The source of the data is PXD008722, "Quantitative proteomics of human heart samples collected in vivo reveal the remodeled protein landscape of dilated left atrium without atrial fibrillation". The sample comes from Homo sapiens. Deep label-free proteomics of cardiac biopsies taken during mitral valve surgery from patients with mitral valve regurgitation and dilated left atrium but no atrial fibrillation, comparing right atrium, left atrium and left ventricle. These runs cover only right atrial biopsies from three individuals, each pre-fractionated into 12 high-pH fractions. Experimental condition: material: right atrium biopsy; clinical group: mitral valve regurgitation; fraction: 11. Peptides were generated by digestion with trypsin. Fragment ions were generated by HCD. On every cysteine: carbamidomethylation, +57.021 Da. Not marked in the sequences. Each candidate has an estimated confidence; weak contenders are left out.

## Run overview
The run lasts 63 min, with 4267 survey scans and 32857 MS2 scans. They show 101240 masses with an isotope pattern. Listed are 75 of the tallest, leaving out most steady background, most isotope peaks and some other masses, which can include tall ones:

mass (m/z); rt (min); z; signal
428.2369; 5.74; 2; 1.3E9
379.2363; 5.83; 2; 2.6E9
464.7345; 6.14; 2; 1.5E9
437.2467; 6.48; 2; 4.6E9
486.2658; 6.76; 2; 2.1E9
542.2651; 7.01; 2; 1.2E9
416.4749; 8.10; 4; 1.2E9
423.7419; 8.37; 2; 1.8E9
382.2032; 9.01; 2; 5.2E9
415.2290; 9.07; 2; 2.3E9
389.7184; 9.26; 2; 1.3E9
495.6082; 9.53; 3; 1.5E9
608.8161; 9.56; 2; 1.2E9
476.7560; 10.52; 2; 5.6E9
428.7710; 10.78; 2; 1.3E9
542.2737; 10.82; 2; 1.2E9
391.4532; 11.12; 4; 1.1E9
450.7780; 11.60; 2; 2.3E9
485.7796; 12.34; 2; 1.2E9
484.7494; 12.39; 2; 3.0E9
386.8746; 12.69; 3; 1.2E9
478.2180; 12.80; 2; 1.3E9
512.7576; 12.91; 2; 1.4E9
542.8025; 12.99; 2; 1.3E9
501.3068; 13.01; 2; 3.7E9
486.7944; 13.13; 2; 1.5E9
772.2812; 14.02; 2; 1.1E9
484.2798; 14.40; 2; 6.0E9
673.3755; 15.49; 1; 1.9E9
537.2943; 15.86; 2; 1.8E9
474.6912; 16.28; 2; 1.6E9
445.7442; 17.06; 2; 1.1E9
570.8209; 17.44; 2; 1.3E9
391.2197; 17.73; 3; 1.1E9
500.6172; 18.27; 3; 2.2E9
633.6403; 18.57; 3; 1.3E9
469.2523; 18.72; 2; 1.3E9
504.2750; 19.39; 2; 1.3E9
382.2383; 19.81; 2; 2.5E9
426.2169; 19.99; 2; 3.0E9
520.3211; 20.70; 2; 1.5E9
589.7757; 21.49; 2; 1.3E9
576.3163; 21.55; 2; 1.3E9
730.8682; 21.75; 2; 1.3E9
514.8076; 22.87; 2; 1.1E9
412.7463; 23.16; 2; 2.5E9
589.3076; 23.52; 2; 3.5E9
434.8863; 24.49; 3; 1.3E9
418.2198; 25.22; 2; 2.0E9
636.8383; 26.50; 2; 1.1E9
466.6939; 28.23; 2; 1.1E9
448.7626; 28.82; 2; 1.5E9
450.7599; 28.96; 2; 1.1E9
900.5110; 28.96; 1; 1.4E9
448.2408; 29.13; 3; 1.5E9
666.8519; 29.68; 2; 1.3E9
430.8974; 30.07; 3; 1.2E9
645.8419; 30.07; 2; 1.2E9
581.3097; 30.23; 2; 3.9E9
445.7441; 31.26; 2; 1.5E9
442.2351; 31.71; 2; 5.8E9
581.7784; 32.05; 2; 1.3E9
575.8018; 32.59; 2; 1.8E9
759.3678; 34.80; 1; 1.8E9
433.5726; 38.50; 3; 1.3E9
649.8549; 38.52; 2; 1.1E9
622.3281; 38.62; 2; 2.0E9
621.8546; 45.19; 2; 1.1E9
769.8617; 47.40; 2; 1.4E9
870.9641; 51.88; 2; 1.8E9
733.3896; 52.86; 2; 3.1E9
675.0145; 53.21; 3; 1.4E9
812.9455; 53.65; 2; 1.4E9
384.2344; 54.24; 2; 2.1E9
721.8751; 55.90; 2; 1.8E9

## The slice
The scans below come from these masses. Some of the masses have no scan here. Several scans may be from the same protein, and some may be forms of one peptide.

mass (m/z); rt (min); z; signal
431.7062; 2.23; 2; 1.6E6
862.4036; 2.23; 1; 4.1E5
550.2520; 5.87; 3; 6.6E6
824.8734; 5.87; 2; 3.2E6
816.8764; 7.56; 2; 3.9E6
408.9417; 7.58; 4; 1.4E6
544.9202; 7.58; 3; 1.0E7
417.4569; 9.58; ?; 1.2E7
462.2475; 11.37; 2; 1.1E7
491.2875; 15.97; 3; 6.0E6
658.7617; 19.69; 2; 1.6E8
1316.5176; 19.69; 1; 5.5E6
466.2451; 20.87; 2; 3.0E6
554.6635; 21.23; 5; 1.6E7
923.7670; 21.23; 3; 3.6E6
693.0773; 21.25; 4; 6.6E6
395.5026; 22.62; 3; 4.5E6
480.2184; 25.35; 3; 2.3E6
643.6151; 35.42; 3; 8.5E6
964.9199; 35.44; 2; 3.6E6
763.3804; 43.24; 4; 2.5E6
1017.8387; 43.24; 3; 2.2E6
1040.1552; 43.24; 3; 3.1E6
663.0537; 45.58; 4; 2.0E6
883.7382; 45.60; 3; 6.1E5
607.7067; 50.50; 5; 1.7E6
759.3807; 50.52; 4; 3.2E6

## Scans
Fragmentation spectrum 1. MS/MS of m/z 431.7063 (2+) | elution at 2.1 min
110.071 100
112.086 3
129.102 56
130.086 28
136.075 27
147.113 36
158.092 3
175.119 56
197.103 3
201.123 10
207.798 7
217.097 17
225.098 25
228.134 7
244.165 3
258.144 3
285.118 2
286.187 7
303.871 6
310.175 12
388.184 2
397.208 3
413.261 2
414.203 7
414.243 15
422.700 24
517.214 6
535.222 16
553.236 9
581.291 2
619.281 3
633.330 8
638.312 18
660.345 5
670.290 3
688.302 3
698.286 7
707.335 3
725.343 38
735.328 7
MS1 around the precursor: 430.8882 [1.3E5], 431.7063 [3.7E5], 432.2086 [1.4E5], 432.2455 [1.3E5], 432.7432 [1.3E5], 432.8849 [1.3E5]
Best match: HSGPSSYK (prob. 99%)
Assigned peaks:
147.113 y1+ +K
310.175 y2+ +Y
397.208 y3+ +S
581.291 y5+ +PS
638.312 y6+ +G
725.343 y7+ +S
225.098 b2+ +HS
553.236 b6+
129.102 y1-H2O+
130.086 y1-NH3+
707.335 y7-H2O+
535.222 b6-H2O+
698.286 b7-H2O+
197.103 a2+
422.700 parent-H2O++
110.071 immonium H
136.075 immonium Y

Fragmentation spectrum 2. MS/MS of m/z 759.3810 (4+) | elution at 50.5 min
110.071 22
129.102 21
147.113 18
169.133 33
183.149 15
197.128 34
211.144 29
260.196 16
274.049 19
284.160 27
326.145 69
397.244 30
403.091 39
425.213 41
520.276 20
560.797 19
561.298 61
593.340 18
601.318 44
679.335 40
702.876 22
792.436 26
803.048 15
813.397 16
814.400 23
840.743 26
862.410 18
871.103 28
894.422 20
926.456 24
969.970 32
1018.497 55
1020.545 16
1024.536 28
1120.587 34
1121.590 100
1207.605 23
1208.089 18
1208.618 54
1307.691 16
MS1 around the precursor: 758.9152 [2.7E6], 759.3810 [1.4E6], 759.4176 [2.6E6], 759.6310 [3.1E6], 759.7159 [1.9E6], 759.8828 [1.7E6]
Best match: STHVPVGEDQVQHMELVQDLAQGFNKK (prob. 90%)
Assigned peaks:
147.113 y1+ +K
593.340 y5+
792.436 y7+ +AQ
1020.545 y9+ +DL
326.145 b3+ +STH
425.213 b4+ +V
894.422 b16++
129.102 y1-H2O+
110.071 immonium H

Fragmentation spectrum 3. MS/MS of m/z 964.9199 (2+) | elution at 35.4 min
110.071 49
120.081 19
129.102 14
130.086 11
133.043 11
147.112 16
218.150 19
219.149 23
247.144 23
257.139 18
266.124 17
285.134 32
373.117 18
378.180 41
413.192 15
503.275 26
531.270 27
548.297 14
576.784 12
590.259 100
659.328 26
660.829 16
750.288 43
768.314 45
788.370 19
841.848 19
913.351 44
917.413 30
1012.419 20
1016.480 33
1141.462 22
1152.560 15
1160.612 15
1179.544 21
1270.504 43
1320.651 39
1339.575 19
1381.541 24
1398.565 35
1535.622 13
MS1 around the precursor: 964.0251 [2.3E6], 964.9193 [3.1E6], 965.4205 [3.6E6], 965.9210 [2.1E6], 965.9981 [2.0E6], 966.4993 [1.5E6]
Best match: FVFHQEQ[Deamidated]VYCPDCAK (prob. 99%)
Assigned peaks:
147.112 y1+ +K
218.150 y2+ +A
378.180 y3+ +C
590.259 y5+ +PD
750.288 y6+ +C
913.351 y7+ +Y
1012.419 y8+ +V
1141.462 y9+ +Q[Deamidated]
1270.504 y10+ +E
1398.565 y11+ +Q
1535.622 y12+ +H
768.314 y12++
841.848 y13++ +F
247.144 b2+ +FV
531.270 b4+ +FH
659.328 b5+ +Q
788.370 b6+ +E
917.413 b7+ +Q[Deamidated]
1016.480 b8+ +V
1179.544 b9+ +Y
1339.575 b10+ +C
129.102 y1-H2O+
130.086 y1-NH3+
1381.541 y11-NH3+
219.149 a2+
503.275 a4+
257.139 int(FH-CO)
266.124 int(HQ)
285.134 int(FH)
373.117 int(CPD)
413.192 int(FHQ)
110.071 immonium H
120.081 immonium F
133.043 immonium C(cam)

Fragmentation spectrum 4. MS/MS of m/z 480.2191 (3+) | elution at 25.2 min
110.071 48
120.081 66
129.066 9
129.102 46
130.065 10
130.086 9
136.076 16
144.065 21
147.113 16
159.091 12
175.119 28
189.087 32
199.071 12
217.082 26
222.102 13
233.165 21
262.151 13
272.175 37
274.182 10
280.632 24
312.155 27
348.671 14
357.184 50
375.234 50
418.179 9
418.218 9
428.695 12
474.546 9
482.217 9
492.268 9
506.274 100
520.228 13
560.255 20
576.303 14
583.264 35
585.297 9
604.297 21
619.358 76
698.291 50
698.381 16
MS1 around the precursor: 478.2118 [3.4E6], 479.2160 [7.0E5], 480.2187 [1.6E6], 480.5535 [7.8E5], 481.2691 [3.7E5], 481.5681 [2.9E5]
Best match: NRFWHDTCFR (prob. 99%)
Assigned peaks:
175.119 y1+ +R
482.217 y3+ +CF
583.264 y4+ +T
698.291 y5+ +D
418.179 y6++ +H
418.218 b3+ +NRF
604.297 b4+ +W
428.695 b6++ +HD
576.303 a4+
474.546 parent-NH3+++
110.071 immonium H
120.081 immonium F
159.091 immonium W

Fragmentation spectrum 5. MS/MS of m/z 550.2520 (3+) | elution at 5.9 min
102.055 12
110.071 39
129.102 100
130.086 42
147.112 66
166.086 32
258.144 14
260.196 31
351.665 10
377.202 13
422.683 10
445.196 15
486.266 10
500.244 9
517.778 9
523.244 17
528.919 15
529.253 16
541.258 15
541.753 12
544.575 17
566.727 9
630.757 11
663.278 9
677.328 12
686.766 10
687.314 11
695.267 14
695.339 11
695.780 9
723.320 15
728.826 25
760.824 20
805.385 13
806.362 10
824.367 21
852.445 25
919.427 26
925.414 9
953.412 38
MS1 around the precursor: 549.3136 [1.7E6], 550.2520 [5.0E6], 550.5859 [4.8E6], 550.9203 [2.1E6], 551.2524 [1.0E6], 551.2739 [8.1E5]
Best match: KM[Oxidation]ETSHNQCQELK (prob. 99%)
Assigned peaks:
147.112 y1+ +K
260.196 y2+ +L
677.328 y5+ +CQE
805.385 y6+ +Q
919.427 y7+ +N
760.824 y12++
422.683 b7++
566.727 b9++ +QC
630.757 b10++ +Q
129.102 y1-H2O+
130.086 y1-NH3+
728.826 y12-CH4SO++
686.766 b11-NH3++
528.919 parent-CH4SO+++
544.575 parent-NH3+++
102.055 immonium E
110.071 immonium H
529.253 parent-CH4SO+++ isotope

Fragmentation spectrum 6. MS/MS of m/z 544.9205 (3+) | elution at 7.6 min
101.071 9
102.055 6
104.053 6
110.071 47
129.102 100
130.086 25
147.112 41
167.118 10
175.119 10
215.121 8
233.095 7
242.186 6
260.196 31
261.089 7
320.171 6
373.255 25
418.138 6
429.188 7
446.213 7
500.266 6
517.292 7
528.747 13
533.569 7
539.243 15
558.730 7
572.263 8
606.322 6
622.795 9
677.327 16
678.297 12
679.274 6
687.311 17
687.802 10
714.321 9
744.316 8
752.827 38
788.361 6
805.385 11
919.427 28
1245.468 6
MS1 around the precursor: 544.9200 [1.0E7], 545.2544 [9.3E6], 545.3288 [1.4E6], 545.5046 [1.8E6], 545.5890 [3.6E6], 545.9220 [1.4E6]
Relative to scan 5, the neutral mass is about 15.99 Da lighter. Recurring here: scan 5's y1+, y2+, y5+, y6+ and y7+. Moved by the same mass, divided by the ion's charge: that scan's b9++ to 558.730, y12++ to 752.827.
Best match: KMETSHNQCQELK (prob. 99%)
Assigned peaks:
147.112 y1+ +K
260.196 y2+ +L
517.292 y4+ +QE
677.327 y5+ +C
805.385 y6+ +Q
919.427 y7+ +N
528.747 y8++ +H
572.263 y9++ +S
687.311 y11++ +ET
752.827 y12++ +M
714.321 b6+
558.730 b9++ +NQC
129.102 y1-H2O+
130.086 y1-NH3+
242.186 y2-H2O+
500.266 y4-NH3+
788.361 y6-NH3+
678.297 y11-H2O++
744.316 y12-NH3++
539.243 parent-NH3+++
233.095 int(ME-CO)
261.089 int(ME)
418.138 int(CQE)
101.071 immonium Q
102.055 immonium E
104.053 immonium M
110.071 immonium H

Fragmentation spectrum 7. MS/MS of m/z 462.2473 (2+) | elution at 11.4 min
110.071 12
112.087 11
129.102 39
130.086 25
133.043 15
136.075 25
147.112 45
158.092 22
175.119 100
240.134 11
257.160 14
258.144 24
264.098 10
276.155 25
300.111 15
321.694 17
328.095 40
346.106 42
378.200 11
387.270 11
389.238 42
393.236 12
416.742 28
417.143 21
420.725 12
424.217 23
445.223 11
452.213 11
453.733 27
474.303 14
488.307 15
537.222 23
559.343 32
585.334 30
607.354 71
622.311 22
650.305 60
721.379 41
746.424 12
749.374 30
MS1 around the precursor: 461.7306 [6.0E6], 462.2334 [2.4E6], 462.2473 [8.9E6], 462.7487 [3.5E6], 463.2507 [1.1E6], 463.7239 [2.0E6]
Best match: CRGYLVR (prob. 95%)
Assigned peaks:
175.119 y1+ +R
387.270 y3+ +LV
607.354 y5+ +GY
537.222 b4+
650.305 b5+ +L
749.374 b6+ +V
158.092 y1-NH3+
257.160 y2-NH3+
746.424 y6-NH3+
300.111 b2-NH3+
133.043 a1+
622.311 a5+
721.379 a6+
453.733 parent-NH3++
112.087 immonium R-NH3
136.075 immonium Y

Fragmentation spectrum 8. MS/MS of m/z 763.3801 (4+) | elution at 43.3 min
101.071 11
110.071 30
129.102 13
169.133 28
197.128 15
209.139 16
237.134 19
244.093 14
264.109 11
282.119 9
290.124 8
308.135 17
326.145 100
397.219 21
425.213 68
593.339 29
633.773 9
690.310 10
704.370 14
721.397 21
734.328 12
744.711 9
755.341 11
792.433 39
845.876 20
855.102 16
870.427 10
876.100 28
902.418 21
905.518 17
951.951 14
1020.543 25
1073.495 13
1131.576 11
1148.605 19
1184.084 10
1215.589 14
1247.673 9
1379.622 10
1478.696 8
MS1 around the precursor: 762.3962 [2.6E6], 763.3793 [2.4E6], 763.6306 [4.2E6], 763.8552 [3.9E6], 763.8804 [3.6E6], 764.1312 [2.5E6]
Against scan 2, this peptide measures about 16.00 Da heavier. The peaks in common include scan 2's b3+, b4+, y5+, y7+ and y9+. Shifted by that mass, divided by the ion's charge: scan 2's b16++ to 902.418.
Best match: STHVPVGEDQVQHM[Oxidation]ELVQDLAQGFNKK (prob. 90%)
Assigned peaks:
593.339 y5+
721.397 y6+ +Q
792.433 y7+ +A
905.518 y8+ +L
1020.543 y9+ +D
1148.605 y10+ +Q
1247.673 y11+ +V
1215.589 y21++
876.100 y23+++ +PV
326.145 b3+ +STH
425.213 b4+ +V
845.876 b15++
902.418 b16++ +L
951.951 b17++ +V
1073.495 b19++ +QD
129.102 y1-H2O+
704.370 y6-NH3+
1131.576 y10-NH3+
308.135 b3-H2O+
397.219 a4+
169.133 int(VP-CO)
197.128 int(VP)
209.139 int(HV-CO)
237.134 int(HV)
244.093 int(DQ)
101.071 immonium Q
110.071 immonium H

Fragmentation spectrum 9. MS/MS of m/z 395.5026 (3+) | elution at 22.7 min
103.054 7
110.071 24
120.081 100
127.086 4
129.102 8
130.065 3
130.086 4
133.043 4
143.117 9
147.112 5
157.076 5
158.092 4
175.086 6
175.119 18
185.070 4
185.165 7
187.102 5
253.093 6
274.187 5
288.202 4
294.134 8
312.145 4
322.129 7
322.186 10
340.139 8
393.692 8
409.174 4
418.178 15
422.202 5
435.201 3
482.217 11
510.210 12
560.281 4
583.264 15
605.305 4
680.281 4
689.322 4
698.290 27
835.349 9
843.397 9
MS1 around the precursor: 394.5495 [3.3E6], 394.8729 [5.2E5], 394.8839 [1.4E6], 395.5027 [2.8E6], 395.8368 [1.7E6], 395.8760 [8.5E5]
Compared with scan 4, the neutral mass is about 254.15 Da lighter. The peaks in common include scan 4's y1+, y3+, y4+, y5+ and y6++.
Best match: FW[Oxidation]HDTCFR (prob. 75%)
Assigned peaks:
175.119 y1+ +R
322.186 y2+ +F
482.217 y3+ +C
583.264 y4+ +T
698.290 y5+ +D
835.349 y6+ +H
418.178 y6++
158.092 y1-NH3+
680.281 y5-H2O+
409.174 y6-H2O++
510.210 y7-H2O++
253.093 int(HD)
312.145 int(W[Oxidation]H-CO)
340.139 int(W[Oxidation]H)
110.071 immonium H
120.081 immonium F
133.043 immonium C(cam)

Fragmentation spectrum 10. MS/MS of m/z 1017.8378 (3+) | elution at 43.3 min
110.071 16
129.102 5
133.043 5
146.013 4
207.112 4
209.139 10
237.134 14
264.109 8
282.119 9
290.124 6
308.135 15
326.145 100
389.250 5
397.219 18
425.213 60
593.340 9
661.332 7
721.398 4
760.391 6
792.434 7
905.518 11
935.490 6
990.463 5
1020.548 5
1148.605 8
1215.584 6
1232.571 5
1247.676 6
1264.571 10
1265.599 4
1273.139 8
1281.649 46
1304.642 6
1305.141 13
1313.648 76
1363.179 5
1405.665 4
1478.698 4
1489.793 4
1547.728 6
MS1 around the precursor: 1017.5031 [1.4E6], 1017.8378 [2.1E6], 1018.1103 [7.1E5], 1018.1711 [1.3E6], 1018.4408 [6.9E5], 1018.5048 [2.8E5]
Best match: STHVPVGEDQVQHM[Oxidation]ELVQDLAQGFNKK isolated at M+1 (prob. 85%)
Assigned peaks:
389.250 y3+ +NKK
593.340 y5+ +GF
721.398 y6+ +Q
792.434 y7+ +A
905.518 y8+ +L
1020.548 y9+ +D
1148.605 y10+ +Q
1247.676 y11+ +V
1489.793 y13+ +EL
1215.584 y21++
1313.648 y23++ +PV
1363.179 y24++ +V
326.145 b3+ +STH
425.213 b4+ +V
129.102 y1-H2O+
1281.649 y23-CH4SO++
1304.642 y23-H2O++
1305.141 y23-NH3++
308.135 b3-H2O+
397.219 a4+
209.139 int(HV-CO)
237.134 int(HV)
110.071 immonium H

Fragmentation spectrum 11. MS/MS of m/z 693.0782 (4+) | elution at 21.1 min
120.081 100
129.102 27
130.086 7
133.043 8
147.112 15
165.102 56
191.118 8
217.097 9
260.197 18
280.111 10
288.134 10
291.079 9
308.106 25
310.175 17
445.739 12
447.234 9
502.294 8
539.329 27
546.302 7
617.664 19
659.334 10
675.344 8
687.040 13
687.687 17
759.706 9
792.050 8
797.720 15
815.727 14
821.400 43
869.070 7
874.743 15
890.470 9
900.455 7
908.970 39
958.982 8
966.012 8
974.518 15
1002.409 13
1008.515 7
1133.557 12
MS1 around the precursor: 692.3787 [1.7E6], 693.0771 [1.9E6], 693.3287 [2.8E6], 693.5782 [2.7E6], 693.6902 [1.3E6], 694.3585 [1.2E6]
Best match: FCANTCVECRKPIGADSKEVHYK (prob. 99%)
Assigned peaks:
147.112 y1+ +K
310.175 y2+ +Y
447.234 y3+ +H
546.302 y4+ +V
675.344 y5+ +E
890.470 y7+ +SK
445.739 y7++
1133.557 y10+ +GAD
958.982 y16++
1008.515 y17++ +V
759.706 y19+++ +TC
797.720 y20+++ +N
821.400 y21+++ +A
874.743 y22+++ +C
308.106 b2+ +FC
129.102 y1-H2O+
130.086 y1-NH3+
280.111 a2+
120.081 immonium F
133.043 immonium C(cam)

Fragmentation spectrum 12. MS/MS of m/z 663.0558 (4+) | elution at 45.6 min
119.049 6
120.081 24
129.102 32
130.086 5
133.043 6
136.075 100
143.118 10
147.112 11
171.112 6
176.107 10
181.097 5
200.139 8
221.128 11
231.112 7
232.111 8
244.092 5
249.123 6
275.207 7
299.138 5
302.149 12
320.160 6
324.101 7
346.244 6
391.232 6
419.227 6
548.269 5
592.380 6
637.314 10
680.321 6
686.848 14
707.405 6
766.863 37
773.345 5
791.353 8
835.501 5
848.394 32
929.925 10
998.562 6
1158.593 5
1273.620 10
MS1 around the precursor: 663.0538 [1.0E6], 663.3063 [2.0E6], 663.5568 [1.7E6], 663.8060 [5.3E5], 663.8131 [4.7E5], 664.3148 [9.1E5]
Best match: FTAVEDQYYCVDCYKN[Deamidated]FVAKK (prob. 99%)
Assigned peaks:
147.112 y1+ +K
275.207 y2+ +K
346.244 y3+ +A
592.380 y5+ +FV
707.405 y6+ +N[Deamidated]
835.501 y7+ +K
998.562 y8+ +Y
1158.593 y9+ +C
1273.620 y10+ +D
637.314 y10++
686.848 y11++ +V
766.863 y12++ +C
848.394 y13++ +Y
929.925 y14++ +Y
249.123 b2+ +FT
320.160 b3+ +A
419.227 b4+ +V
548.269 b5+ +E
791.353 b7+ +DQ
129.102 y1-H2O+
130.086 y1-NH3+
231.112 b2-H2O+
302.149 b3-H2O+
773.345 b7-H2O+
221.128 a2+
391.232 a4+
143.118 int(AV-CO)
171.112 int(AV)
200.139 int(AK)
244.092 int(DQ)
324.101 int(YC)
120.081 immonium F
133.043 immonium C(cam)
136.075 immonium Y

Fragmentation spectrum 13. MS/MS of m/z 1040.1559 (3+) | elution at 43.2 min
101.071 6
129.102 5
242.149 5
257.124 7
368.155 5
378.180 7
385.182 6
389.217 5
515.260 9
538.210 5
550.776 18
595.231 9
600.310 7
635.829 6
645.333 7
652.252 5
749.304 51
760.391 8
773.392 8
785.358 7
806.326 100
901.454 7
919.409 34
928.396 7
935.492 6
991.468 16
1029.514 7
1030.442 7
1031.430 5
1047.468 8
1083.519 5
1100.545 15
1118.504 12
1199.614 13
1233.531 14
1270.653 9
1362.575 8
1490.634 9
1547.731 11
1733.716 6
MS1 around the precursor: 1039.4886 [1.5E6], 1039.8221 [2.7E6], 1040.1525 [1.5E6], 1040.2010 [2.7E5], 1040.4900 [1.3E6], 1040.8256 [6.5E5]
Best match: FLQQQQQQAVALGGEGAEDAQLGPGGCCAK isolated at M+2 (prob. 99%)
Assigned peaks:
378.180 y3+ +CAK
538.210 y4+ +C
595.231 y5+ +G
652.252 y6+ +G
749.304 y7+ +P
806.326 y8+ +G
919.409 y9+ +L
1047.468 y10+ +Q
1118.504 y11+ +A
1233.531 y12+ +D
1362.575 y13+ +E
1490.634 y15+ +GA
1733.716 y18+ +GGE
389.217 b3+ +FLQ
645.333 b5+ +QQ
773.392 b6+ +Q
901.454 b7+ +Q
1029.514 b8+ +Q
1100.545 b9+ +A
1199.614 b10+ +V
1270.653 b11+ +A
129.102 y1-H2O+
1030.442 y10-NH3+
1083.519 b9-NH3+
242.149 int(LQ)
257.124 int(QQ)
385.182 int(QQQ)
101.071 immonium Q

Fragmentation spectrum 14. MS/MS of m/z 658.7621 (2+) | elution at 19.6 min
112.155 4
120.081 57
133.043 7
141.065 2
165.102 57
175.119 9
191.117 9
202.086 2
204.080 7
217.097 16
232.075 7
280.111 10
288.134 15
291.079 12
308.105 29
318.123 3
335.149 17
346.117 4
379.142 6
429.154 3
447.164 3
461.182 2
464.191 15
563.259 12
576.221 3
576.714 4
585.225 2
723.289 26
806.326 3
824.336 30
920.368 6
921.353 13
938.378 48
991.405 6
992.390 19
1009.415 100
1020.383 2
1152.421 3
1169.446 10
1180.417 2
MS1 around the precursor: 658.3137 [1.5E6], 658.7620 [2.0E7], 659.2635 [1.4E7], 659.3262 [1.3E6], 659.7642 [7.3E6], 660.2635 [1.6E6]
Best match: FCANTCVECR (prob. 99%)
Assigned peaks:
175.119 y1+ +R
335.149 y2+ +C
464.191 y3+ +E
563.259 y4+ +V
723.289 y5+ +C
824.336 y6+ +T
938.378 y7+ +N
1009.415 y8+ +A
1169.446 y9+ +C
585.225 y9++
308.105 b2+ +FC
379.142 b3+ +A
318.123 y2-NH3+
447.164 y3-NH3+
806.326 y6-H2O+
920.368 y7-H2O+
921.353 y7-NH3+
461.182 y7-NH3++
991.405 y8-H2O+
992.390 y8-NH3+
1152.421 y9-NH3+
576.714 y9-NH3++
576.221 b5-H2O+
280.111 a2+
204.080 int(CA-CO)
232.075 int(CA)
346.117 int(CAN)
120.081 immonium F
133.043 immonium C(cam)

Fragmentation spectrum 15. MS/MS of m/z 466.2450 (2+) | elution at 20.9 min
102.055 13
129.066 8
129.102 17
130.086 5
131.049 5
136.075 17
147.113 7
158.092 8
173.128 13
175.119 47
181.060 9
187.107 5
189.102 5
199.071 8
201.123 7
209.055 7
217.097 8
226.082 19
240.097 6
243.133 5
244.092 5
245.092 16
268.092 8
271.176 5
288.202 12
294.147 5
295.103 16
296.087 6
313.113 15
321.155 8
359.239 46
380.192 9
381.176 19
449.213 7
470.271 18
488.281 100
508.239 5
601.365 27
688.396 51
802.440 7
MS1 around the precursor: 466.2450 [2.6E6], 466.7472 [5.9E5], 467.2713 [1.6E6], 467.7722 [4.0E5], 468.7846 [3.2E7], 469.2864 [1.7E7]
Best match: ENSLEAIR (prob. 99%)
Assigned peaks:
175.119 y1+ +R
288.202 y2+ +I
359.239 y3+ +A
488.281 y4+ +E
601.365 y5+ +L
688.396 y6+ +S
802.440 y7+ +N
244.092 b2+ +EN
158.092 y1-NH3+
271.176 y2-NH3+
470.271 y4-H2O+
226.082 b2-H2O+
313.113 b3-H2O+
102.055 a1+
173.128 int(SL-CO)
201.123 int(SL)
243.133 int(LE)

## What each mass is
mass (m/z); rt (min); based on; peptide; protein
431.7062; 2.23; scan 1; HSGPSSYK; FHL1
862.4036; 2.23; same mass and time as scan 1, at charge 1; HSGPSSYK; FHL1
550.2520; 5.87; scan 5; KM[Oxidation]ETSHNQCQELK; CLIP1
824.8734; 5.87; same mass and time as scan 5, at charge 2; KM[Oxidation]ETSHNQCQELK; CLIP1
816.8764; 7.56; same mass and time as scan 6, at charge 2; KMETSHNQCQELK; CLIP1
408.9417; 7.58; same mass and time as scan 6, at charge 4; KMETSHNQCQELK; CLIP1
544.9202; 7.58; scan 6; KMETSHNQCQELK; CLIP1
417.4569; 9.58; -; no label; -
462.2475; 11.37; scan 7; CRGYLVR; IQGAP1 (or a close relative)
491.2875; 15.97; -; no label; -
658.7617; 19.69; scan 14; FCANTCVECR; FHL1 (or a close relative)
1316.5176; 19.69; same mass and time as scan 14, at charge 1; FCANTCVECR; FHL1 (or a close relative)
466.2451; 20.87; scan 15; ENSLEAIR; CLIP1
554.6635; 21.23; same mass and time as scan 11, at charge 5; FCANTCVECRKPIGADSKEVHYK; FHL1 (or a close relative)
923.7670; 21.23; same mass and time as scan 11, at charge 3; FCANTCVECRKPIGADSKEVHYK; FHL1 (or a close relative)
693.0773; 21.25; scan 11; FCANTCVECRKPIGADSKEVHYK; FHL1 (or a close relative)
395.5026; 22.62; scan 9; FW[Oxidation]HDTCFR (uncertain); FHL1 (or a close relative), if the peptide is right
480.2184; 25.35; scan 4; NRFWHDTCFR; FHL1 (or a close relative)
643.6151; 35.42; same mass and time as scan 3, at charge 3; FVFHQEQ[Deamidated]VYCPDCAK; FHL1 (or a close relative)
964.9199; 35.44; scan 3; FVFHQEQ[Deamidated]VYCPDCAK; FHL1 (or a close relative)
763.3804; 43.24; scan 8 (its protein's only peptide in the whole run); STHVPVGEDQVQHM[Oxidation]ELVQDLAQGFNKK; WARS2 (rests on one peptide)
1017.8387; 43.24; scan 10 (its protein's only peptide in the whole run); STHVPVGEDQVQHM[Oxidation]ELVQDLAQGFNKK isolated at M+1; WARS2 (rests on one peptide)
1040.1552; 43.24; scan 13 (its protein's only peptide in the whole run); FLQQQQQQAVALGGEGAEDAQLGPGGCCAK isolated at M+2; PPP1R3G (rests on one peptide)
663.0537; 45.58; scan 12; FTAVEDQYYCVDCYKN[Deamidated]FVAKK; FHL1 (or a close relative)
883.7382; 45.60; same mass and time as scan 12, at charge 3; FTAVEDQYYCVDCYKN[Deamidated]FVAKK; FHL1 (or a close relative)
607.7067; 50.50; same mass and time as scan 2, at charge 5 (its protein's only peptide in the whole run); STHVPVGEDQVQHMELVQDLAQGFNKK; WARS2 (rests on one peptide)
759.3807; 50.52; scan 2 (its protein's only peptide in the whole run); STHVPVGEDQVQHMELVQDLAQGFNKK; WARS2 (rests on one peptide)

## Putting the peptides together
- Scans 1, 3, 4, 11, 12 and 14: 6 peptides of Isoform 5 of Four and a half LIM domains protein 1 (FHL1, Q13642-5). These scans cover residues 6-13, 51-83, 216-236 and 280-294 of its 296 residues. 5 of the peptides could also come from a close relative. Scan 9 may belong here too.
- Scans 5, 6 and 15: 2 peptides of CAP-Gly domain-containing linker protein 1 (CLIP1, P30622). These scans cover residues 707-714 and 1014-1026 of its 1438 residues.